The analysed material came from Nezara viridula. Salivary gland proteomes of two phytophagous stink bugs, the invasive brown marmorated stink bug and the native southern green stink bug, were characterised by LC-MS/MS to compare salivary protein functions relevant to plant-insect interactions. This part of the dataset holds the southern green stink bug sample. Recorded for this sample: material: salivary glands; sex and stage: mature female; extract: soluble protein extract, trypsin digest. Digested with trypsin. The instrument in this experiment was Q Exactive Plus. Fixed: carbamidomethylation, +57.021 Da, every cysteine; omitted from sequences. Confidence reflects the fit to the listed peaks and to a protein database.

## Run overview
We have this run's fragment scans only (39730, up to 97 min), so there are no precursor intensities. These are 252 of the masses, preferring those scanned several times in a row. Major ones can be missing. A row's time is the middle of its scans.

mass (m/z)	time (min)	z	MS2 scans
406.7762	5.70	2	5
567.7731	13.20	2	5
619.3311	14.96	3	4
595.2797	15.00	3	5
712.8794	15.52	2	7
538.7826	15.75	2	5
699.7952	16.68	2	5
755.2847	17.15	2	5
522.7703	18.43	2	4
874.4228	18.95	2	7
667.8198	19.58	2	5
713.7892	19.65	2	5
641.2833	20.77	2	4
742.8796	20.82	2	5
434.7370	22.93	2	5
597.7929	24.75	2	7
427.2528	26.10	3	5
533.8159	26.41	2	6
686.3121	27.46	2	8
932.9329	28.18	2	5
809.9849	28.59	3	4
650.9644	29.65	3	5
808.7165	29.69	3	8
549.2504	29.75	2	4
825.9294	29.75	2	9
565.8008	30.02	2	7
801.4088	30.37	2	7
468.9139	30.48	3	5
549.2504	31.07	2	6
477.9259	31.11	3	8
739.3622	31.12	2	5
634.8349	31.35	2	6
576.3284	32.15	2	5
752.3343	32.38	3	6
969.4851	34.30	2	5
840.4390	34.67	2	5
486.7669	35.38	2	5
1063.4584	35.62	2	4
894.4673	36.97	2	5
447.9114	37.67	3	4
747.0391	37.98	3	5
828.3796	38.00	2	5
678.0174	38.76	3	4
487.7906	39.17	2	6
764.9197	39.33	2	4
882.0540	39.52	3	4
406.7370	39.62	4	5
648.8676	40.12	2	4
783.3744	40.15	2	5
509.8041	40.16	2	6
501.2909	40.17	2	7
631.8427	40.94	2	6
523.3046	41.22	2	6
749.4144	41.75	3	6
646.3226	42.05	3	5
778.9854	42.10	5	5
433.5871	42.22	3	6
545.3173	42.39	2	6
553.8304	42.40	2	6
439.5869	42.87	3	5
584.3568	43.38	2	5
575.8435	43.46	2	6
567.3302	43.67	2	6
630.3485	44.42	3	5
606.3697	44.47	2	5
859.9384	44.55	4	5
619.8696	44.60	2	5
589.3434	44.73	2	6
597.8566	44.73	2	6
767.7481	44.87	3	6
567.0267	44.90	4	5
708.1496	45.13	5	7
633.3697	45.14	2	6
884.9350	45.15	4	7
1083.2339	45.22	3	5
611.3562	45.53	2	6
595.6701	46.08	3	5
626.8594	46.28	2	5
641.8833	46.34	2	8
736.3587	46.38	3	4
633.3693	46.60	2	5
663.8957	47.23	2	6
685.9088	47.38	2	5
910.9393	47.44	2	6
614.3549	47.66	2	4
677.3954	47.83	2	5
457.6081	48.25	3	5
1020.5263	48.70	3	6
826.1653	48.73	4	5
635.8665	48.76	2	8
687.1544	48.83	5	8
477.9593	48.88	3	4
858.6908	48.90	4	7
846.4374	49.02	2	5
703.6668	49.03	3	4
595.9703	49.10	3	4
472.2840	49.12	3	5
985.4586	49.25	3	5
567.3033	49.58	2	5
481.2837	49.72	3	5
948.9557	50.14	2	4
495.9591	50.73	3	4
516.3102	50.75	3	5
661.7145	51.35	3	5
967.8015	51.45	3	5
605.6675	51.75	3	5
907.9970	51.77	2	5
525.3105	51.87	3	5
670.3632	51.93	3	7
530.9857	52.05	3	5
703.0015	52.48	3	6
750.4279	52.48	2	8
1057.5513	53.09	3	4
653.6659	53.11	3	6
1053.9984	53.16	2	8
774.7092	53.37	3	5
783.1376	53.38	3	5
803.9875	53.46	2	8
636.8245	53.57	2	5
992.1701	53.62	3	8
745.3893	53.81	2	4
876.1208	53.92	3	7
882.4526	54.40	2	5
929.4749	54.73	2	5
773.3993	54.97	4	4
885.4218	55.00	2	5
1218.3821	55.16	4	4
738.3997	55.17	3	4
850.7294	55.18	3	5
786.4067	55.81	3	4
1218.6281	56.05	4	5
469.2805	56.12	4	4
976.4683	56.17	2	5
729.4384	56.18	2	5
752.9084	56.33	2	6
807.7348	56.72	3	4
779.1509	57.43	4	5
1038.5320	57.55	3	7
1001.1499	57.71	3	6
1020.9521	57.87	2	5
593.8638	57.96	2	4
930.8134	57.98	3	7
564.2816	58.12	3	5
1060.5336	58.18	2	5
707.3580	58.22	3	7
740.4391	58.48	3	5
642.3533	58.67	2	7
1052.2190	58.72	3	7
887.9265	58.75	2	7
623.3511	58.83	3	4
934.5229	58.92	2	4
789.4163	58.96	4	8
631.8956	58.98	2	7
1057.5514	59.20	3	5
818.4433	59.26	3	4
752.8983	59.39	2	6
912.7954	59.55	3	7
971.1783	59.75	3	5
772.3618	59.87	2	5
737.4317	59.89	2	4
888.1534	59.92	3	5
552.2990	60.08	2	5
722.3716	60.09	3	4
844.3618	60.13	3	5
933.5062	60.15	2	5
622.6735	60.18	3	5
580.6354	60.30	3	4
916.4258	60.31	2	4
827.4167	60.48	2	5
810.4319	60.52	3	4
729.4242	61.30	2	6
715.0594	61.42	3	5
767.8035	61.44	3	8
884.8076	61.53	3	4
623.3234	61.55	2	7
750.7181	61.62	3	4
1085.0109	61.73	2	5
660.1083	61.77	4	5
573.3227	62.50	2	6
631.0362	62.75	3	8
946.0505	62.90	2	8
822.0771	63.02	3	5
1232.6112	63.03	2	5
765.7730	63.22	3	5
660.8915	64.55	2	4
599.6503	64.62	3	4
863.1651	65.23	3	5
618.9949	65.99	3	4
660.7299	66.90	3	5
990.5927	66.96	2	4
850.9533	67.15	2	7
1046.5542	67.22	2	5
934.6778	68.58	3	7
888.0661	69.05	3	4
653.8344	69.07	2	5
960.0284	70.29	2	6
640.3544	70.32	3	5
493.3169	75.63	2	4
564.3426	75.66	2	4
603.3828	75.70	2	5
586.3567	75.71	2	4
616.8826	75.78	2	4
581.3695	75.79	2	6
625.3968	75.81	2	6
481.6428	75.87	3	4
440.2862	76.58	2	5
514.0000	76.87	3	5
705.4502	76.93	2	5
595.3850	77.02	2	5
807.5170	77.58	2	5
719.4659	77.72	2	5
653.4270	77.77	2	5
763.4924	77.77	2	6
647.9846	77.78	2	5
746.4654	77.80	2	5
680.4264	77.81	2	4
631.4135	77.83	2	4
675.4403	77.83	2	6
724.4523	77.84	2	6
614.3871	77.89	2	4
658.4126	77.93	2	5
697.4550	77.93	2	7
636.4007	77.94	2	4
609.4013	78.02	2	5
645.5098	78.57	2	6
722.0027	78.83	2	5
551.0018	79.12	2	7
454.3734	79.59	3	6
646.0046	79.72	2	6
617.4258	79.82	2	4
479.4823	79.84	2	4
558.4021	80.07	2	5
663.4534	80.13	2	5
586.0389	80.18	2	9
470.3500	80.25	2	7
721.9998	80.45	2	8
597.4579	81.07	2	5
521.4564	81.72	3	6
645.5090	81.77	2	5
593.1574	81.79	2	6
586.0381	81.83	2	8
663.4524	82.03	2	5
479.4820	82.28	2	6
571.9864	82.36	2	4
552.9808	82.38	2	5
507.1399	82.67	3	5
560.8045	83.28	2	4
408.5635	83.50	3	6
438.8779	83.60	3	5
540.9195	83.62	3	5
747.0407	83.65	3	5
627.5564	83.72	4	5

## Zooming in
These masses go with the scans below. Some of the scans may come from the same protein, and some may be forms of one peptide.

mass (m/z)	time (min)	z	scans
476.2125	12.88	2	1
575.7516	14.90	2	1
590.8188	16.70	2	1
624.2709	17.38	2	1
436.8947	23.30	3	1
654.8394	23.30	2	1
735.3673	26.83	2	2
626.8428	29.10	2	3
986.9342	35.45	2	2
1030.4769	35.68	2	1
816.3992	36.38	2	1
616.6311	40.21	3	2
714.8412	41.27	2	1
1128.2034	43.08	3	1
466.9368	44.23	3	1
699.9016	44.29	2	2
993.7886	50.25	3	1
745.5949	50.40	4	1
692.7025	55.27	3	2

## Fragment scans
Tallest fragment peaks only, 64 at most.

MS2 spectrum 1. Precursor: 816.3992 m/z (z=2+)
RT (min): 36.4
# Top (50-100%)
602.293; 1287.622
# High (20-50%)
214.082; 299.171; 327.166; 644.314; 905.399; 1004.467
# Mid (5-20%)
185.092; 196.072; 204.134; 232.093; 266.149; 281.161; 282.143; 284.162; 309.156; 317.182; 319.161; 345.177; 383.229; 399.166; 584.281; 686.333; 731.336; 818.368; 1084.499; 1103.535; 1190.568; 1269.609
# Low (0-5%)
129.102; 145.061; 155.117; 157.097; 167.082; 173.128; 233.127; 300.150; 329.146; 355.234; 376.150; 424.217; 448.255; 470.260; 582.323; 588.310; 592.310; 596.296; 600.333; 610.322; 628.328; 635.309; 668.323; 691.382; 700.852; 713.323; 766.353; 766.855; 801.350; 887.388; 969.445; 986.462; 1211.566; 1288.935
Fragment assignments: 204.134 is y(2)+ +GK, 319.161 is y(3)+ +D, 602.293 is y(5)+ +PW, 731.336 is y(6)+ +E, 818.368 is y(7)+ +S, 905.399 is y(8)+ +S, 1004.467 is y(9)+ +V, 1103.535 is y(10)+ +V, 1190.568 is y(11)+ +S, 1287.622 is y(12)+ +P, 644.314 is y(12)++, 700.852 is y(13)++ +L, 145.061 is b(2)+ +GS, 232.093 is b(3)+ +S, 345.177 is b(4)+ +L, 628.328 is b(7)+ +PSV, 129.102 is y(1)-H2O+, 584.281 is y(5)-H2O+, 713.323 is y(6)-H2O+, 887.388 is y(8)-H2O+, 986.462 is y(9)-H2O+, 1269.609 is y(12)-H2O+, 635.309 is y(12)-H2O++, 214.082 is b(3)-H2O+, 327.166 is b(4)-H2O+, 424.217 is b(5)-H2O+, 610.322 is b(7)-H2O+, 317.182 is a(4)+, 600.333 is a(7)+, 157.097 is int. PS-CO, 167.082 is int. PS-H2O, 185.092 is int. PS, 266.149 is int. PSV-H2O, 284.162 is int. PSV, 383.229 is int. PSVV, 399.166 is int. PWD, 470.260 is int. PSVVS
Possible sequences:
1) GSSLPSVVSSEPWDGK (high)
From: protein disulfide-isomerase (NEZAVI_LOCUS14255, A0A9P0HP00)

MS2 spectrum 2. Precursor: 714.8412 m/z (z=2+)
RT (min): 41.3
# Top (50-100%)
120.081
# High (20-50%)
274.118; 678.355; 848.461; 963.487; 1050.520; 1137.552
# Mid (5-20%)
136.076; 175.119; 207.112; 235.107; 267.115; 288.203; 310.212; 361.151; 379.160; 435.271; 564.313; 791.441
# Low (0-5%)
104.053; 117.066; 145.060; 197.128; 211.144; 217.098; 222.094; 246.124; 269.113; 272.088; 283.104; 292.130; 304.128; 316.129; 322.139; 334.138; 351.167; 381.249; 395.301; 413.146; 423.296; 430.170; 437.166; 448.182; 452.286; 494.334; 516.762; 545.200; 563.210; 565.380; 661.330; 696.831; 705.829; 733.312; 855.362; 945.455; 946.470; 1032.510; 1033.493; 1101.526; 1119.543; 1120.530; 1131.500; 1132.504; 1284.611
Fragment assignments: 175.119 is y(1)+ +R, 288.203 is y(2)+ +L, 435.271 is y(3)+ +F, 564.313 is y(4)+ +E, 678.355 is y(5)+ +N, 791.441 is y(6)+ +I, 848.461 is y(7)+ +G, 963.487 is y(8)+ +D, 1050.520 is y(9)+ +S, 1137.552 is y(10)+ +S, 1284.611 is y(11)+ +F, 145.060 is b(2)+ +GS, 292.130 is b(3)+ +F, 379.160 is b(4)+ +S, 661.330 is y(5)-NH3+, 946.470 is y(8)-NH3+, 1032.510 is y(9)-H2O+, 1033.493 is y(9)-NH3+, 516.762 is y(9)-H2O++, 1119.543 is y(10)-H2O+, 1120.530 is y(10)-NH3+, 274.118 is b(3)-H2O+, 361.151 is b(4)-H2O+, 448.182 is b(5)-H2O+, 563.210 is b(6)-H2O+, 733.312 is b(8)-H2O+, 117.066 is a(2)+, 351.167 is a(4)+, 705.829 is p-H2O++, 207.112 is int. SF-CO, 217.098 is int. SF-H2O, 235.107 is int. SF, 304.128 is int. SFS-H2O, 322.139 is int. SFS, 437.166 is int. FSSD, 120.081 is immonium F
Possible sequences:
1) GSFSSDGINEFLR (high)
From: protein disulfide-isomerase (NEZAVI_LOCUS14255, A0A9P0HP00)

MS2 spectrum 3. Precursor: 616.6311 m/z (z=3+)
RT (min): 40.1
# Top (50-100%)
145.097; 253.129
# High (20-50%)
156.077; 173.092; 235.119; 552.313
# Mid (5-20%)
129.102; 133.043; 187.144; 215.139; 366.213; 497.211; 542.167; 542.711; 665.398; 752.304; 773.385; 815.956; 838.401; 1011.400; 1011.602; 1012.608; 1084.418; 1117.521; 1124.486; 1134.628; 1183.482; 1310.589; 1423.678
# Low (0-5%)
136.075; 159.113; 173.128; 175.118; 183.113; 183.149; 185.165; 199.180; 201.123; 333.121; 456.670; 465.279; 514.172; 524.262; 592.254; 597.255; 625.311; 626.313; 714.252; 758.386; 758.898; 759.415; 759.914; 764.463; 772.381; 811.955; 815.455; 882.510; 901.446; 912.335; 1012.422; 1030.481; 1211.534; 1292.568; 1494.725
Fragment assignments: 156.077 is y(1)+ +H, 253.129 is y(2)+ +P, 366.213 is y(3)+ +L, 465.279 is y(4)+ +V, 552.313 is y(5)+ +S, 665.398 is y(6)+ +I, 764.463 is y(7)+ +V, 1134.628 is y(10)+ +PLC, 758.386 is y(13)++ +EDH, 838.401 is y(14)++ +C, 173.092 is b(2)+ +TA, 333.121 is b(3)+ +C, 714.252 is b(6)+ +EDH, 1084.418 is b(9)+ +PLC, 542.711 is b(9)++, 1183.482 is b(10)+ +V, 592.254 is b(10)++, 235.119 is y(2)-H2O+, 145.097 is a(2)+, 173.128 is int. IS-CO, 183.113 is int. IS-H2O, 201.123 is int. IS, 542.167 is int. CEDH, 133.043 is immonium C(cam)
Possible sequences:
1) TACEDHPLCVISVLPH (high)
From: protein disulfide-isomerase (NEZAVI_LOCUS14255, A0A9P0HP00)

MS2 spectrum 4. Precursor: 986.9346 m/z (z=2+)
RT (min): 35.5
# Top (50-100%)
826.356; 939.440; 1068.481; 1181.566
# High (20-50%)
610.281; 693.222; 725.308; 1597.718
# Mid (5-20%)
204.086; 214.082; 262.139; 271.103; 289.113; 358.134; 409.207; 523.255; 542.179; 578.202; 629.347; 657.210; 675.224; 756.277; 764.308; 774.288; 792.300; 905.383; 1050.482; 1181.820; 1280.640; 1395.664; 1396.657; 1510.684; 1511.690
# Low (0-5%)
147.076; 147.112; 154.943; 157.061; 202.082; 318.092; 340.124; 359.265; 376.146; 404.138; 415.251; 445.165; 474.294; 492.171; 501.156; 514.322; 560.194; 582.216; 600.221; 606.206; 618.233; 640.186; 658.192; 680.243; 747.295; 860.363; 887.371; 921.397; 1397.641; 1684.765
Fragment assignments: 147.112 is y(1)+ +K, 262.139 is y(2)+ +D, 409.207 is y(3)+ +F, 523.255 is y(4)+ +N, 610.281 is y(5)+ +S, 725.308 is y(6)+ +D, 826.356 is y(7)+ +T, 939.440 is y(8)+ +L, 1068.481 is y(9)+ +E, 1181.566 is y(10)+ +I, 1280.640 is y(11)+ +V, 1395.664 is y(12)+ +D, 1510.684 is y(13)+ +D, 1597.718 is y(14)+ +S, 1684.765 is y(15)+ +S, 289.113 is b(4)+, 376.146 is b(5)+ +S, 578.202 is b(7)+ +SD, 792.300 is b(9)+ +DV, 905.383 is b(10)+ +I, 157.061 is b(2)-H2O+, 214.082 is b(3)-H2O+, 271.103 is b(4)-H2O+, 358.134 is b(5)-H2O+, 445.165 is b(6)-H2O+, 560.194 is b(7)-H2O+, 675.224 is b(8)-H2O+, 774.288 is b(9)-H2O+, 887.371 is b(10)-H2O+, 147.076 is a(2)+, 764.308 is a(9)+, 202.082 is int. SN, 318.092 is int. SDD, 1396.657 is y(12)+ 13C, 1511.690 is y(13)+ 13C
Possible sequences:
1) SSGGSSDDVIELTDSNFDK (high)
From: protein disulfide-isomerase (NEZAVI_LOCUS14255, A0A9P0HP00)

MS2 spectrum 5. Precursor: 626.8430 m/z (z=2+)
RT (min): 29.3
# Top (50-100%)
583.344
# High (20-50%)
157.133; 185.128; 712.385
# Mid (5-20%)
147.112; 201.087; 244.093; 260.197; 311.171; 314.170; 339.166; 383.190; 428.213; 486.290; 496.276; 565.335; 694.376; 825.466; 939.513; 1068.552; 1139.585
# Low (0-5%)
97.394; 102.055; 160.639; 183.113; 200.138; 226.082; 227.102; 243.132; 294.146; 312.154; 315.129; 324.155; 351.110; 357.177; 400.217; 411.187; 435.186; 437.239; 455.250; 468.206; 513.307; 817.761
Fragment assignments: 147.112 is y(1)+ +K, 260.197 is y(2)+ +I, 486.290 is y(4)+ +PE, 583.344 is y(5)+ +P, 712.385 is y(6)+ +E, 825.466 is y(7)+ +I, 939.513 is y(8)+ +N, 1068.552 is y(9)+ +E, 1139.585 is y(10)+ +A, 185.128 is b(2)+ +LA, 314.170 is b(3)+ +E, 428.213 is b(4)+ +N, 565.335 is y(5)-H2O+, 694.376 is y(6)-H2O+, 411.187 is b(4)-NH3+, 157.133 is a(2)+, 400.217 is a(4)+, 201.087 is int. AE, 226.082 is int. EN-H2O, 227.102 is int. EP, 243.132 is int. IE, 244.093 is int. EN, 315.129 is int. AEN, 324.155 is int. EPP, 339.166 is int. ENI-H2O, 357.177 is int. ENI, 437.239 is int. IEPP, 102.055 is immonium E
Possible sequences:
1) LAENIEPPEIK (high)
From: protein disulfide-isomerase (NEZAVI_LOCUS14255, A0A9P0HP00)

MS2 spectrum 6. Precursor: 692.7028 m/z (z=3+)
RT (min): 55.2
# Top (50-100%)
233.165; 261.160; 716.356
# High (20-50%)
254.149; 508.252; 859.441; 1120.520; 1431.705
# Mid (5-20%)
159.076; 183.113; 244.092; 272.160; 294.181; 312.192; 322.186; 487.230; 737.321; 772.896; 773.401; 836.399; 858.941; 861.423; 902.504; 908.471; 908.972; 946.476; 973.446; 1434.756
Fragment assignments: none made
Possible sequences: no peptide assigned

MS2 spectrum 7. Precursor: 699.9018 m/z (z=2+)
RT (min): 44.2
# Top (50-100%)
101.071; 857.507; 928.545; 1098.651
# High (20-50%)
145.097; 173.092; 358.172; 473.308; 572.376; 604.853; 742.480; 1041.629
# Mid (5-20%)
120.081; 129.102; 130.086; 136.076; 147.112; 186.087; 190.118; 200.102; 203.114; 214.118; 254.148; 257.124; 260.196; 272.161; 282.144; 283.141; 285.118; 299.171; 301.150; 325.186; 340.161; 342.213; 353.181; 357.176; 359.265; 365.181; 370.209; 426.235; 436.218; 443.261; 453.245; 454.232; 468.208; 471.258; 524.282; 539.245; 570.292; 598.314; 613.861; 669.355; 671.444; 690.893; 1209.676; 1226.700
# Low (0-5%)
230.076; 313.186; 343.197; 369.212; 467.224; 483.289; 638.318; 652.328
Fragment assignments: 147.112 is y(1)+ +K, 260.196 is y(2)+ +I, 359.265 is y(3)+ +V, 473.308 is y(4)+ +N, 572.376 is y(5)+ +V, 671.444 is y(6)+ +V, 742.480 is y(7)+ +A, 857.507 is y(8)+ +D, 928.545 is y(9)+ +A, 1041.629 is y(10)+ +L, 1098.651 is y(11)+ +G, 1226.700 is y(12)+ +Q, 613.861 is y(12)++, 173.092 is b(2)+ +TA, 301.150 is b(3)+ +Q, 358.172 is b(4)+ +G, 471.258 is b(5)+ +L, 129.102 is y(1)-H2O+, 130.086 is y(1)-NH3+, 1209.676 is y(12)-NH3+, 604.853 is y(12)-H2O++, 283.141 is b(3)-H2O+, 340.161 is b(4)-H2O+, 453.245 is b(5)-H2O+, 454.232 is b(5)-NH3+, 524.282 is b(6)-H2O+, 145.097 is a(2)+, 443.261 is a(5)+, 690.893 is p-H2O++, 186.087 is int. QG, 200.102 is int. AQ, 214.118 is int. VN, 257.124 is int. AQG, 299.171 is int. QGL, 313.186 is int. VVN, 357.176 is int. GLAD, 370.209 is int. AQGL, 101.071 is immonium Q
Possible sequences:
1) TAQGLADAVVNVIK (high)
From: protein disulfide-isomerase (NEZAVI_LOCUS14255, A0A9P0HP00)

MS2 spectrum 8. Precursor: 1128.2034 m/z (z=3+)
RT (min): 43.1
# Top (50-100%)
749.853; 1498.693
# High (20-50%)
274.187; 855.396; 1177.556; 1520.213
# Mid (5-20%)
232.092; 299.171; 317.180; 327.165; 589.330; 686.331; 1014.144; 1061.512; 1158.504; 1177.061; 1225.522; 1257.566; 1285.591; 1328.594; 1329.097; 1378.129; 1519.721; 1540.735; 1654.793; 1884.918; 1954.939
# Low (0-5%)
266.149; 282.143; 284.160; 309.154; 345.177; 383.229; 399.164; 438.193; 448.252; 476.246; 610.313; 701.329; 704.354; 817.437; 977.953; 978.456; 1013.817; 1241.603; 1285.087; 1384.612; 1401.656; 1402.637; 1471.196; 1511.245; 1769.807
Compared with scan 1, this peptide measures about 1750.80 Da heavier. Recurring here: scan 1's b(3)+ and b(4)+. Moved by the same mass, divided by the ion's charge: scan 1's y(2)+ to 1954.939 (y(18)+ here), y(12)++ to 1519.721 (y(28)++ here).
Fragment assignments: 274.187 is y(2)+ +VR, 476.246 is y(4)+ +SD, 589.330 is y(5)+ +L, 704.354 is y(6)+ +D, 817.437 is y(7)+ +I, 1061.512 is y(9)+ +ED, 1401.656 is y(12)+ +PQD, 701.329 is y(12)++, 1498.693 is y(13)+ +P, 749.853 is y(13)++, 1654.793 is y(15)+ +GV, 1769.807 is y(16)+ +D, 1954.939 is y(18)+ +GK, 977.953 is y(18)++, 1177.061 is y(21)++ +PWD, 1285.087 is y(23)++ +SE, 1328.594 is y(24)++ +S, 1378.129 is y(25)++ +V, 1471.196 is y(27)++ +SV, 1519.721 is y(28)++ +P, 232.092 is b(3)+ +GSS, 345.177 is b(4)+ +L, 1884.918 is b(19)+, 1384.612 is y(12)-NH3+, 327.165 is b(4)-H2O+, 610.313 is b(7)-H2O+, 317.180 is a(4)+, 266.149 is int. PSV-H2O, 284.160 is int. PSV, 383.229 is int. PSVV, 399.164 is int. PWD, 978.456 is y(18)++ 13C, 1177.556 is y(21)++ 13C, 1285.591 is y(23)++ 13C, 1329.097 is y(24)++ 13C, 1520.213 is y(28)++ 13C
Possible sequences:
1) GSSLPSVVSSEPWDGKDGVPPQDEDIDLSDVR (high)
From: protein disulfide-isomerase (NEZAVI_LOCUS14255, A0A9P0HP00)

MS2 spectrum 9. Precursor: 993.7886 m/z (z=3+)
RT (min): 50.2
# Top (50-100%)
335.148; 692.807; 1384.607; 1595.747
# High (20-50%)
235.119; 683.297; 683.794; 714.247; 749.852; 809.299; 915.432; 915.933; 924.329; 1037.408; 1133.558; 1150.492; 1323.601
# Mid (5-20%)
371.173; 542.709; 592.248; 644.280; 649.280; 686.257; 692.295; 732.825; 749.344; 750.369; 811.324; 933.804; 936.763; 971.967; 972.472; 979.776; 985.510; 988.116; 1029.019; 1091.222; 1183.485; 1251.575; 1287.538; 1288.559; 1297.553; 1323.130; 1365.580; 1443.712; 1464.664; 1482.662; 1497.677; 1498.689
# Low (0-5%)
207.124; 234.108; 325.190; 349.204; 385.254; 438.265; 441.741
Compared with scan 3, the neutral mass is about 1131.47 Da heavier. Shared peaks include that scan's b(6)+, b(9)++, b(10)+ and b(10)++. Moved by the same mass: scan 3's y(1)+ to 1287.538 (y(10)+ here), y(2)+ to 1384.607 (y(11)+ here), y(3)+ to 1497.677 (y(12)+ here).
Fragment assignments: 335.148 is y(2)+ +CR, 649.280 is y(5)+ +QAD, 809.299 is y(6)+ +C, 924.329 is y(7)+ +D, 1037.408 is y(8)+ +L, 1150.492 is y(9)+ +I, 1287.538 is y(10)+ +H, 644.280 is y(10)++, 1384.607 is y(11)+ +P, 692.807 is y(11)++, 1497.677 is y(12)+ +L, 749.344 is y(12)++, 1133.558 is y(19)++, 714.247 is b(6)+, 542.709 is b(9)++ +PLC, 1183.485 is b(10)+ +V, 592.248 is b(10)++, 692.295 is b(12)++ +IS, 1482.662 is b(13)+ +V, 1595.747 is b(14)+ +L, 915.432 is b(16)++ +PH, 971.967 is b(17)++ +I, 1323.130 is b(23)++, 683.794 is y(11)-H2O++, 1365.580 is b(12)-H2O+, 683.297 is b(12)-H2O++, 1464.664 is b(13)-H2O+, 732.825 is b(13)-H2O++, 686.257 is a(6)+, 988.116 is p-NH3+++, 207.124 is int. HP-CO, 235.119 is int. HP, 371.173 is int. PLC, 915.933 is b(16)++ 13C, 1498.689 is y(12)+ 13C
Possible sequences:
1) TACEDHPLCVISVLPHILDCQADCR (high)
From: protein disulfide-isomerase (NEZAVI_LOCUS14255, A0A9P0HP00)

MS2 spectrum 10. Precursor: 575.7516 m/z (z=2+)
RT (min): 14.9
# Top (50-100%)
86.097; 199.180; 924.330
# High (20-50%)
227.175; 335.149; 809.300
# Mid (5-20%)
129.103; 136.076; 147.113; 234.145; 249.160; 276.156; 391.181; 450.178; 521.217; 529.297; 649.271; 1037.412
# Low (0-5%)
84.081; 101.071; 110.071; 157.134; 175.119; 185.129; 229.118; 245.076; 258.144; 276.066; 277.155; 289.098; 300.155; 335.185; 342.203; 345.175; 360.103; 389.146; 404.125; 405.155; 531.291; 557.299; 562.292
Relative to scan 9, the neutral mass is about 1828.86 Da lighter. Shared peaks include scan 9's y(2)+, y(5)+, y(6)+, y(7)+ and y(8)+.
Fragment assignments: 175.119 is y(1)+ +R, 335.149 is y(2)+ +C, 450.178 is y(3)+ +D, 521.217 is y(4)+ +A, 649.271 is y(5)+ +Q, 809.300 is y(6)+ +C, 405.155 is y(6)++, 924.330 is y(7)+ +D, 1037.412 is y(8)+ +L, 227.175 is b(2)+ +IL, 342.203 is b(3)+ +D, 199.180 is a(2)+, 229.118 is int. LD, 276.066 is int. DC, 289.098 is int. CQ, 389.146 is int. LDC, 404.125 is int. DCQ, 86.097 is immonium L/I, 101.071 is immonium Q
Possible sequences:
1) ILDCQADCR (high)
From: protein disulfide-isomerase (NEZAVI_LOCUS14255, A0A9P0HP00)

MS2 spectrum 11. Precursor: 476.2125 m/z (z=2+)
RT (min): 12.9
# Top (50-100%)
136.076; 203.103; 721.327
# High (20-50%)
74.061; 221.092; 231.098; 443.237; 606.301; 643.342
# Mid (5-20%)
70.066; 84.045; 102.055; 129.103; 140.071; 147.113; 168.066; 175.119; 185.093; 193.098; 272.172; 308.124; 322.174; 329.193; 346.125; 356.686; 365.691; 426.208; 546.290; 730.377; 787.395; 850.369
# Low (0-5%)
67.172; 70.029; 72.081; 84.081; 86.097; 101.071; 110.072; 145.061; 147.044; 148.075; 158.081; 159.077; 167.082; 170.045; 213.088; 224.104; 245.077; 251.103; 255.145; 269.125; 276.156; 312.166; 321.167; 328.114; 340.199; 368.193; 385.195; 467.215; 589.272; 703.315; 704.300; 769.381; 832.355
Fragment assignments: 175.119 is y(1)+ +R, 272.172 is y(2)+ +P, 329.193 is y(3)+ +G, 443.237 is y(4)+ +N, 606.301 is y(5)+ +Y, 721.327 is y(6)+ +D, 850.369 is y(7)+ +E, 231.098 is b(2)+ +TE, 346.125 is b(3)+ +D, 255.145 is y(2)-NH3+, 312.166 is y(3)-NH3+, 426.208 is y(4)-NH3+, 589.272 is y(5)-NH3+, 703.315 is y(6)-H2O+, 704.300 is y(6)-NH3+, 832.355 is y(7)-H2O+, 213.088 is b(2)-H2O+, 328.114 is b(3)-H2O+, 74.061 is a(1)+, 203.103 is a(2)+, 245.077 is int. ED, 269.125 is int. NGP, 70.066 is immonium P, 84.045 is immonium E-H2O, 102.055 is immonium E, 136.076 is immonium Y
Possible sequences:
1) TEDYNGPR (high)
From: protein disulfide-isomerase (NEZAVI_LOCUS14255, A0A9P0HP00)
Looks chimeric with: YGSPGNVEK, 2+, precursor 475.73. Ions: 147.113 is y(1)+, 221.092 is b(2)+, 276.156 is y(2)+, 308.124 is b(3)+, 546.290 is y(5)+, 643.342 is y(6)+, 730.377 is y(7)+, 787.395 is y(8)+

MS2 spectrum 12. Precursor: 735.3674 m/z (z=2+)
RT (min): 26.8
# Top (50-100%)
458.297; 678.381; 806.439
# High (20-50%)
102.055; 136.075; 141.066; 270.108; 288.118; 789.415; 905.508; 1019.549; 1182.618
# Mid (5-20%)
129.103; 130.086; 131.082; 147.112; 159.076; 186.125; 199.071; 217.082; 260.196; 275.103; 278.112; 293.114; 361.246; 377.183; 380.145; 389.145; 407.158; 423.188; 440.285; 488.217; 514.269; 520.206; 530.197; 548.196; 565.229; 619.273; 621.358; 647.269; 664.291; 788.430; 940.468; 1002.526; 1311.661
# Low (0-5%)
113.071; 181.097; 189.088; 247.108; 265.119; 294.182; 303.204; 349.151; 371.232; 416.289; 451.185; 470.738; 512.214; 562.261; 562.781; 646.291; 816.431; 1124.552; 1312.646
Fragment assignments: 147.112 is y(1)+ +K, 260.196 is y(2)+ +I, 361.246 is y(3)+ +T, 458.297 is y(4)+ +P, 621.358 is y(5)+ +Y, 678.381 is y(6)+ +G, 806.439 is y(7)+ +Q, 905.508 is y(8)+ +V, 1019.549 is y(9)+ +N, 1182.618 is y(10)+ +Y, 1311.661 is y(11)+ +E, 159.076 is b(2)+ +AS, 288.118 is b(3)+ +E, 451.185 is b(4)+ +Y, 565.229 is b(5)+ +N, 664.291 is b(6)+ +V, 129.103 is y(1)-H2O+, 130.086 is y(1)-NH3+, 440.285 is y(4)-H2O+, 788.430 is y(7)-H2O+, 789.415 is y(7)-NH3+, 1002.526 is y(9)-NH3+, 141.066 is b(2)-H2O+, 270.108 is b(3)-H2O+, 548.196 is b(5)-NH3+, 647.269 is b(6)-NH3+, 131.082 is a(2)+, 423.188 is a(4)+, 189.088 is int. SE-CO, 199.071 is int. SE-H2O, 217.082 is int. SE, 265.119 is int. EY-CO, 275.103 is int. EY-H2O, 278.112 is int. YN, 293.114 is int. EY, 349.151 is int. QGY, 377.183 is int. YNV, 380.145 is int. SEY, 389.145 is int. EYN-H2O, 407.158 is int. EYN, 102.055 is immonium E, 136.075 is immonium Y
Possible sequences:
1) ASEYNVQGYPTIK (high)
From: protein disulfide-isomerase (NEZAVI_LOCUS14255, A0A9P0HP00)

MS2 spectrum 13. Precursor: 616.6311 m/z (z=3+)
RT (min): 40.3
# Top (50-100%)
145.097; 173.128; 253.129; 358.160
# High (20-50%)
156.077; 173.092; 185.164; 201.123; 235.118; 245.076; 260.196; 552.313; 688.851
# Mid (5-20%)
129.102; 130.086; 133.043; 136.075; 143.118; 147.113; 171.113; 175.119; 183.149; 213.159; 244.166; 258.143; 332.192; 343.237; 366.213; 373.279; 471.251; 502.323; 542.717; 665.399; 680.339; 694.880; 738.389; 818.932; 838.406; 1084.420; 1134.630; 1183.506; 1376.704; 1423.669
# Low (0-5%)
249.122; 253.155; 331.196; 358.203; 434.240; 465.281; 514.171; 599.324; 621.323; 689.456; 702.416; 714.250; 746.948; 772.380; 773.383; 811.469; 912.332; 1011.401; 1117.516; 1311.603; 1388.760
Same precursor as scan 3 and at about the same time. The peaks in common include scan 3's y(1)+, y(2)+, y(3)+, y(4)+, y(5)+, y(6)+, y(10)+ and y(14)++.
Fragment assignments: 156.077 is y(1)+ +H, 253.129 is y(2)+ +P, 366.213 is y(3)+ +L, 465.281 is y(4)+ +V, 552.313 is y(5)+ +S, 665.399 is y(6)+ +I, 1134.630 is y(10)+, 838.406 is y(14)++, 173.092 is b(2)+ +TA, 714.250 is b(6)+, 1084.420 is b(9)+ +PLC, 542.717 is b(9)++, 235.118 is y(2)-H2O+, 145.097 is a(2)+, 133.043 is immonium C(cam)
Possible sequences:
1) TACEDHPLCVISVLPH (high)
From: protein disulfide-isomerase (NEZAVI_LOCUS14255, A0A9P0HP00)

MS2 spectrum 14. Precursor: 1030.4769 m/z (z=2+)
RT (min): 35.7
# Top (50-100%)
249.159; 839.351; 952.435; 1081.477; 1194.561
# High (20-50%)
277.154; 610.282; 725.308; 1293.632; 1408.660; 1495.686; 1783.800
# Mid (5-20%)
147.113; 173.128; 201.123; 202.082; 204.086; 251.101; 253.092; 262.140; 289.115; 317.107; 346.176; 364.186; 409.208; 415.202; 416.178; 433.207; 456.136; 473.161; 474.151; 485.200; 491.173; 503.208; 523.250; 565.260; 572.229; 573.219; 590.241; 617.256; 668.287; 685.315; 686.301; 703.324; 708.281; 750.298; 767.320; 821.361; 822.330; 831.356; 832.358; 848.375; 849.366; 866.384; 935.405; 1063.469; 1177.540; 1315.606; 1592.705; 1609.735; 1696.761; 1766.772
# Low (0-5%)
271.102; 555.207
Fragment assignments: 147.113 is y(1)+ +K, 262.140 is y(2)+ +D, 409.208 is y(3)+ +F, 523.250 is y(4)+ +N, 610.282 is y(5)+ +S, 725.308 is y(6)+ +D, 839.351 is y(7)+ +N, 952.435 is y(8)+ +L, 1081.477 is y(9)+ +E, 1194.561 is y(10)+ +I, 1293.632 is y(11)+ +V, 1408.660 is y(12)+ +D, 1495.686 is y(13)+ +S, 1609.735 is y(14)+ +N, 1696.761 is y(15)+ +S, 1783.800 is y(16)+ +S, 277.154 is b(2)+ +LY, 364.186 is b(3)+ +S, 565.260 is b(5)+ +SN, 767.320 is b(7)+ +SD, 866.384 is b(8)+ +V, 708.281 is y(6)-NH3+, 822.330 is y(7)-NH3+, 935.405 is y(8)-NH3+, 1063.469 is y(9)-H2O+, 1177.540 is y(10)-NH3+, 1592.705 is y(14)-NH3+, 1766.772 is y(16)-NH3+, 346.176 is b(3)-H2O+, 433.207 is b(4)-H2O+, 750.298 is b(7)-NH3+, 848.375 is b(8)-H2O+, 849.366 is b(8)-NH3+, 249.159 is a(2)+, 202.082 is int. SN, 251.101 is int. YS, 271.102 is int. SSN-H2O, 289.115 is int. SSN, 317.107 is int. NSD, 416.178 is int. NSDV
Possible sequences:
1) LYSSNSDVIELNDSNFDK (high)
From: protein disulfide-isomerase (NEZAVI_LOCUS14255, A0A9P0HP00)

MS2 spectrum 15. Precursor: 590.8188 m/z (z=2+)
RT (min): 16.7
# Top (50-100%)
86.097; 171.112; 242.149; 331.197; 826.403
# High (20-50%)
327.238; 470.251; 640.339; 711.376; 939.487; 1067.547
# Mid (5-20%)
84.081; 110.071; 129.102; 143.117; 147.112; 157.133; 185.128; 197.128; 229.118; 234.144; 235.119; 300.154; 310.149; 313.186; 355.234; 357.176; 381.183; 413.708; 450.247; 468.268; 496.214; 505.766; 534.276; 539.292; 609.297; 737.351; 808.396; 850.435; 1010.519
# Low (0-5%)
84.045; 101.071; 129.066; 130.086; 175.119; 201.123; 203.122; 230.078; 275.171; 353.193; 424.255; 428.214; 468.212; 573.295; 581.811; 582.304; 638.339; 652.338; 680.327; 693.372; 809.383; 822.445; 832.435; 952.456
Fragment assignments: 147.112 is y(1)+ +K, 234.144 is y(2)+ +S, 331.197 is y(3)+ +P, 539.292 is y(5)+ +AH, 640.339 is y(6)+ +T, 711.376 is y(7)+ +A, 826.403 is y(8)+ +D, 413.708 is y(8)++, 939.487 is y(9)+ +L, 470.251 is y(9)++, 1010.519 is y(10)+ +A, 505.766 is y(10)++, 1067.547 is y(11)+ +G, 534.276 is y(11)++, 171.112 is b(2)+ +LG, 242.149 is b(3)+ +A, 355.234 is b(4)+ +L, 850.435 is b(9)+, 129.102 is y(1)-H2O+, 130.086 is y(1)-NH3+, 313.186 is y(3)-H2O+, 450.247 is y(4)-H2O+, 693.372 is y(7)-H2O+, 808.396 is y(8)-H2O+, 809.383 is y(8)-NH3+, 832.435 is b(9)-H2O+, 143.117 is a(2)+, 327.238 is a(4)+, 822.445 is a(9)+, 581.811 is p-H2O++, 582.304 is p-NH3++, 101.071 is int. GA-CO, 129.066 is int. GA, 157.133 is int. AL-CO, 185.128 is int. AL, 201.123 is int. LD-CO, 229.118 is int. LD, 235.119 is int. HP, 300.154 is int. ALD, 310.149 is int. TAH, 357.176 is int. GALD, 84.081 is immonium K-NH3, 86.097 is immonium L/I, 110.071 is immonium H
Possible sequences:
1) LGALDATAHPSK (high)
From: protein disulfide-isomerase (NEZAVI_LOCUS14255, A0A9P0HP00)

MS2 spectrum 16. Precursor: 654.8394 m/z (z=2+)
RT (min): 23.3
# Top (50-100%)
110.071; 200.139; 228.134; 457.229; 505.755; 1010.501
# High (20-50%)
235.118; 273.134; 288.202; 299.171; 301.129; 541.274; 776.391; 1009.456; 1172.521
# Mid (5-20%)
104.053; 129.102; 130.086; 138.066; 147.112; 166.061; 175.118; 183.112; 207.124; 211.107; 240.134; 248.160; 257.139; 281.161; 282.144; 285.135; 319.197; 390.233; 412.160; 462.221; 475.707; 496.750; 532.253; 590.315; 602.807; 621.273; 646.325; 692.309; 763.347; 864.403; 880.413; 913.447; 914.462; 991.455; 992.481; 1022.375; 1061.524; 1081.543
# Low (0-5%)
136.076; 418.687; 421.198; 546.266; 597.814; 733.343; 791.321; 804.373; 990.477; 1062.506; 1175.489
Fragment assignments: 147.112 is y(1)+ +K, 248.160 is y(2)+ +T, 319.197 is y(3)+ +A, 390.233 is y(4)+ +A, 590.315 is y(6)+ +AE, 776.391 is y(7)+ +W, 913.447 is y(8)+ +H, 457.229 is y(8)++, 1010.501 is y(9)+ +P, 505.755 is y(9)++, 1081.543 is y(10)+ +A, 541.274 is y(10)++, 597.814 is y(11)++ +L, 228.134 is b(2)+ +NL, 299.171 is b(3)+ +A, 990.477 is b(9)+, 129.102 is y(1)-H2O+, 130.086 is y(1)-NH3+, 496.750 is y(9)-H2O++, 211.107 is b(2)-NH3+, 281.161 is b(3)-H2O+, 282.144 is b(3)-NH3+, 200.139 is a(2)+, 646.325 is p-NH3++, 207.124 is int. PH-CO, 235.118 is int. PH, 421.198 is int. PHW, 621.273 is int. PHWAE, 692.309 is int. PHWAEA, 110.071 is immonium H
Possible sequences:
1) NLAPHWAEAATK (high)
From: protein disulfide-isomerase (NEZAVI_LOCUS14255, A0A9P0HP00)
Looks chimeric with: HYEFNESDLR, 2+, precursor 655.30. Ions: 175.118 is y(1)+, 288.202 is y(2)+, 301.129 is b(2)+, 733.343 is y(6)+, 880.413 is y(7)+, 1009.456 is y(8)+, 1172.521 is y(9)+

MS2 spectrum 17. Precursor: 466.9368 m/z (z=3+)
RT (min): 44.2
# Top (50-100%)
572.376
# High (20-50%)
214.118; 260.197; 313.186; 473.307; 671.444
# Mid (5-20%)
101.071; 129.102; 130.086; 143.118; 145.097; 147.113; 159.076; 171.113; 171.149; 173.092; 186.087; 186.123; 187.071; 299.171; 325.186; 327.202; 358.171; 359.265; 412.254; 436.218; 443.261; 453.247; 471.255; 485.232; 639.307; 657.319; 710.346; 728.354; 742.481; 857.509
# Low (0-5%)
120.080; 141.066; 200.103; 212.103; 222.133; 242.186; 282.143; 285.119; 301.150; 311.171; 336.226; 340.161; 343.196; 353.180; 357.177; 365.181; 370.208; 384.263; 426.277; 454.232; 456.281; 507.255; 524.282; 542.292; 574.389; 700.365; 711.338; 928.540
Same neutral mass as scan 7, at another charge and at about the same time. Recurring here: that scan's y(2)+, y(3)+, y(4)+, y(5)+, y(6)+, y(7)+, y(8)+ and y(9)+.
Fragment assignments: 147.113 is y(1)+ +K, 260.197 is y(2)+ +I, 359.265 is y(3)+ +V, 473.307 is y(4)+ +N, 572.376 is y(5)+ +V, 671.444 is y(6)+ +V, 336.226 is y(6)++, 742.481 is y(7)+ +A, 857.509 is y(8)+ +D, 928.540 is y(9)+ +A, 173.092 is b(2)+ +TA, 301.150 is b(3)+ +Q, 358.171 is b(4)+ +G, 471.255 is b(5)+ +L, 542.292 is b(6)+ +A, 657.319 is b(7)+ +D, 728.354 is b(8)+ +A, 129.102 is y(1)-H2O+, 130.086 is y(1)-NH3+, 242.186 is y(2)-H2O+, 456.281 is y(4)-NH3+, 340.161 is b(4)-H2O+, 453.247 is b(5)-H2O+, 454.232 is b(5)-NH3+, 524.282 is b(6)-H2O+, 639.307 is b(7)-H2O+, 710.346 is b(8)-H2O+, 145.097 is a(2)+, 443.261 is a(5)+, 700.365 is a(8)+, 143.118 is int. GL-CO, 159.076 is int. AD-CO, 171.113 is int. GL, 186.087 is int. QG, 186.123 is int. VN-CO, 187.071 is int. AD, 200.103 is int. AQ, 214.118 is int. VN, 299.171 is int. QGL, 313.186 is int. VVN, 327.202 is int. NVI, 357.177 is int. GLAD, 370.208 is int. AQGL, 412.254 is int. VVNV, 101.071 is immonium Q
Possible sequences:
1) TAQGLADAVVNVIK (high)
From: protein disulfide-isomerase (NEZAVI_LOCUS14255, A0A9P0HP00)

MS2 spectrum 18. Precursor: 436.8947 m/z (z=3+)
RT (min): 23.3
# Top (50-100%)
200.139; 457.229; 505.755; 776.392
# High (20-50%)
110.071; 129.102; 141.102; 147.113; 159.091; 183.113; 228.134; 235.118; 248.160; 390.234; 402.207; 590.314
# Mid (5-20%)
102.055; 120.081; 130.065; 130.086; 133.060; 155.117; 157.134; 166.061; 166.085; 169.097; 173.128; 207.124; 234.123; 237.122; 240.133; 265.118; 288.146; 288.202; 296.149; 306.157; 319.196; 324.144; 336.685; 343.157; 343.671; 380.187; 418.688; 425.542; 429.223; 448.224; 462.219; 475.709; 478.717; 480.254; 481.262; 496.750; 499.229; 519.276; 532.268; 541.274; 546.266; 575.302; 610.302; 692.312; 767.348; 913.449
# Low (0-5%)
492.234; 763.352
The same neutral mass as scan 16, at another charge and at about the same time. Recurring here: that scan's y(3)+, y(4)+, y(6)+, y(7)+, y(8)+, y(8)++, y(9)++ and y(10)++.
Fragment assignments: 147.113 is y(1)+ +K, 248.160 is y(2)+ +T, 319.196 is y(3)+ +A, 390.234 is y(4)+ +A, 519.276 is y(5)+ +E, 590.314 is y(6)+ +A, 776.392 is y(7)+ +W, 913.449 is y(8)+ +H, 457.229 is y(8)++, 505.755 is y(9)++ +P, 541.274 is y(10)++ +A, 228.134 is b(2)+ +NL, 129.102 is y(1)-H2O+, 130.086 is y(1)-NH3+, 380.187 is y(7)-NH3++, 448.224 is y(8)-H2O++, 496.750 is y(9)-H2O++, 532.268 is y(10)-H2O++, 200.139 is a(2)+, 141.102 is int. AP-CO, 169.097 is int. AP, 207.124 is int. PH-CO, 235.118 is int. PH, 296.149 is int. HW-CO, 306.157 is int. APH, 324.144 is int. HW, 492.234 is int. APHW, 692.312 is int. PHWAEA, 102.055 is immonium E, 110.071 is immonium H, 159.091 is immonium W
Possible sequences:
1) NLAPHWAEAATK (high)
From: protein disulfide-isomerase (NEZAVI_LOCUS14255, A0A9P0HP00)

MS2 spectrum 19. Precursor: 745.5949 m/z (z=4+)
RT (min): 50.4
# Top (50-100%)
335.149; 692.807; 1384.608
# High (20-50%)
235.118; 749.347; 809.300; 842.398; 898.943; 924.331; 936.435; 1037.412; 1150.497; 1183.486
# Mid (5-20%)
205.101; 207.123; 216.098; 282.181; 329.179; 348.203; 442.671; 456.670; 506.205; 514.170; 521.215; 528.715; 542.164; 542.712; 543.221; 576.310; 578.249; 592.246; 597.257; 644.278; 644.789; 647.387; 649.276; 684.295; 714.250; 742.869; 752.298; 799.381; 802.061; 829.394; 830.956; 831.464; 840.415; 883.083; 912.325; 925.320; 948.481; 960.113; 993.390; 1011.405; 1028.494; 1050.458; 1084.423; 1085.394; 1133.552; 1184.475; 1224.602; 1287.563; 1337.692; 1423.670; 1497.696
The same neutral mass as scan 9, at another charge and at about the same time. Recurring here: that scan's y(9)+, y(10)+, y(10)++, y(11)+, y(11)++, y(12)+, y(12)++ and y(19)++.
Fragment assignments: 335.149 is y(2)+ +CR, 521.215 is y(4)+ +AD, 649.276 is y(5)+ +Q, 809.300 is y(6)+ +C, 924.331 is y(7)+ +D, 1037.412 is y(8)+ +L, 1150.497 is y(9)+ +I, 1287.563 is y(10)+ +H, 644.278 is y(10)++, 1384.608 is y(11)+ +P, 692.807 is y(11)++, 1497.696 is y(12)+ +L, 749.347 is y(12)++, 842.398 is y(14)++ +SV, 898.943 is y(15)++ +I, 948.481 is y(16)++ +V, 1028.494 is y(17)++ +C, 1133.552 is y(19)++ +PL, 883.083 is y(22)+++ +EDH, 936.435 is y(23)+++ +C, 960.113 is y(24)+++ +A, 714.250 is b(6)+, 1084.423 is b(9)+ +PLC, 542.712 is b(9)++, 1183.486 is b(10)+ +V, 592.246 is b(10)++, 684.295 is y(11)-NH3++, 207.123 is int. HP-CO, 235.118 is int. HP, 348.203 is int. HPL, 542.164 is int. CEDH, 576.310 is int. PHILD
Possible sequences:
1) TACEDHPLCVISVLPHILDCQADCR (high)
From: protein disulfide-isomerase (NEZAVI_LOCUS14255, A0A9P0HP00)

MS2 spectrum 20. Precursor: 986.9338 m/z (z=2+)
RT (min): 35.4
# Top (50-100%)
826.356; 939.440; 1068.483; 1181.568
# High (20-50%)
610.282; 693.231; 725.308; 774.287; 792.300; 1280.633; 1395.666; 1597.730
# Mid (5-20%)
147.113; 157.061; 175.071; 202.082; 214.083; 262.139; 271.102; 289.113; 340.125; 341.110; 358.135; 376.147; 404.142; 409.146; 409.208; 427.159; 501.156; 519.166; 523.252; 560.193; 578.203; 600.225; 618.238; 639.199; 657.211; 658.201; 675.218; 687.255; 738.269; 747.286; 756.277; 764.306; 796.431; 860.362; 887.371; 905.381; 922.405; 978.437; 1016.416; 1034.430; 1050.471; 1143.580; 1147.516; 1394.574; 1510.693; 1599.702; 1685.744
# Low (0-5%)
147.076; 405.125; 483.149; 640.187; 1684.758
The same precursor as scan 4 and at about the same time. Recurring here: scan 4's y(8)+, y(9)+, y(10)+, y(11)+, y(12)+, y(13)+, y(14)+ and y(15)+.
Fragment assignments: 147.113 is y(1)+ +K, 262.139 is y(2)+ +D, 409.208 is y(3)+ +F, 523.252 is y(4)+ +N, 610.282 is y(5)+ +S, 725.308 is y(6)+ +D, 826.356 is y(7)+ +T, 939.440 is y(8)+ +L, 1068.483 is y(9)+ +E, 1181.568 is y(10)+ +I, 1280.633 is y(11)+ +V, 1395.666 is y(12)+ +D, 1510.693 is y(13)+ +D, 1597.730 is y(14)+ +S, 1684.758 is y(15)+ +S, 175.071 is b(2)+ +SS, 289.113 is b(4)+ +GG, 376.147 is b(5)+ +S, 578.203 is b(7)+ +SD, 693.231 is b(8)+ +D, 792.300 is b(9)+ +V, 905.381 is b(10)+ +I, 1034.430 is b(11)+ +E, 1147.516 is b(12)+ +L, 922.405 is y(8)-NH3+, 1050.471 is y(9)-H2O+, 157.061 is b(2)-H2O+, 214.083 is b(3)-H2O+, 271.102 is b(4)-H2O+, 358.135 is b(5)-H2O+, 560.193 is b(7)-H2O+, 675.218 is b(8)-H2O+, 774.287 is b(9)-H2O+, 887.371 is b(10)-H2O+, 1016.416 is b(11)-H2O+, 147.076 is a(2)+, 764.306 is a(9)+, 202.082 is int. SN, 405.125 is int. SSDD
Possible sequences:
1) SSGGSSDDVIELTDSNFDK (high)
From: protein disulfide-isomerase (NEZAVI_LOCUS14255, A0A9P0HP00)

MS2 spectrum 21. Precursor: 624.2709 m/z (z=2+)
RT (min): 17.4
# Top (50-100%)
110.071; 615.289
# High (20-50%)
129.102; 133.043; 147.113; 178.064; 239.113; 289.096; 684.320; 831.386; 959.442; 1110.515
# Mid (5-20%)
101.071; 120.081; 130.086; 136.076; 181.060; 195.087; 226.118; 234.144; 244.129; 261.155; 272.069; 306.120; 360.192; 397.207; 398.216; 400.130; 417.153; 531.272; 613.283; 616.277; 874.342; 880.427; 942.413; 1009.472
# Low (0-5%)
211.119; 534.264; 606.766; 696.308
Fragment assignments: 147.113 is y(1)+ +K, 234.144 is y(2)+ +S, 397.207 is y(3)+ +Y, 613.283 is y(5)+ +SE, 684.320 is y(6)+ +A, 831.386 is y(7)+ +F, 959.442 is y(8)+ +Q, 289.096 is b(2)+ +CQ, 417.153 is b(3)+ +Q, 129.102 is y(1)-H2O+, 130.086 is y(1)-NH3+, 942.413 is y(8)-NH3+, 272.069 is b(2)-NH3+, 400.130 is b(3)-NH3+, 133.043 is a(1)+, 101.071 is immonium Q, 120.081 is immonium F, 136.076 is immonium Y
Possible sequences:
1) CQQFASEYSK (high)
From: protein disulfide-isomerase (NEZAVI_LOCUS14255, A0A9P0HP00)

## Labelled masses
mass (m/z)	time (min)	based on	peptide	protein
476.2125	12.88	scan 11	TEDYNGPR	protein disulfide-isomerase (A0A9P0HP00)
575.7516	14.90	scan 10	ILDCQADCR	protein disulfide-isomerase (A0A9P0HP00)
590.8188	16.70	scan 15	LGALDATAHPSK	protein disulfide-isomerase (A0A9P0HP00)
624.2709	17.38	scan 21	CQQFASEYSK	protein disulfide-isomerase (A0A9P0HP00)
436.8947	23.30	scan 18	NLAPHWAEAATK	protein disulfide-isomerase (A0A9P0HP00)
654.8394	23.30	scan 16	NLAPHWAEAATK	protein disulfide-isomerase (A0A9P0HP00)
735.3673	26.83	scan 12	ASEYNVQGYPTIK	protein disulfide-isomerase (A0A9P0HP00)
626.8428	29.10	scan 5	LAENIEPPEIK	protein disulfide-isomerase (A0A9P0HP00)
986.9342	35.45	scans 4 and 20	SSGGSSDDVIELTDSNFDK	protein disulfide-isomerase (A0A9P0HP00)
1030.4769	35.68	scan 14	LYSSNSDVIELNDSNFDK	protein disulfide-isomerase (A0A9P0HP00)
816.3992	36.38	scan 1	GSSLPSVVSSEPWDGK	protein disulfide-isomerase (A0A9P0HP00)
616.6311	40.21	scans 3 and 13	TACEDHPLCVISVLPH	protein disulfide-isomerase (A0A9P0HP00)
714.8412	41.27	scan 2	GSFSSDGINEFLR	protein disulfide-isomerase (A0A9P0HP00)
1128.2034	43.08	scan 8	GSSLPSVVSSEPWDGKDGVPPQDEDIDLSDVR	protein disulfide-isomerase (A0A9P0HP00)
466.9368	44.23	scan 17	TAQGLADAVVNVIK	protein disulfide-isomerase (A0A9P0HP00)
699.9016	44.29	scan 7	TAQGLADAVVNVIK	protein disulfide-isomerase (A0A9P0HP00)
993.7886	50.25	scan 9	TACEDHPLCVISVLPHILDCQADCR	protein disulfide-isomerase (A0A9P0HP00)
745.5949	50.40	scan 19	TACEDHPLCVISVLPHILDCQADCR	protein disulfide-isomerase (A0A9P0HP00)
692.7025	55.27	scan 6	not assigned	-

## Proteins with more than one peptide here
- Scans 1, 2, 3, 4, 5, 7, 8, 9, 10, 11, 12, 13, 14, 15, 16, 17, 18, 19, 20 and 21: 15 peptides of protein disulfide-isomerase (NEZAVI_LOCUS14255, A0A9P0HP00). These scans cover residues 19-36, 56-65, 107-128, 140-158, 181-192, 199-223, 255-265, 275-299, 360-372 and 386-417 of its 422 residues.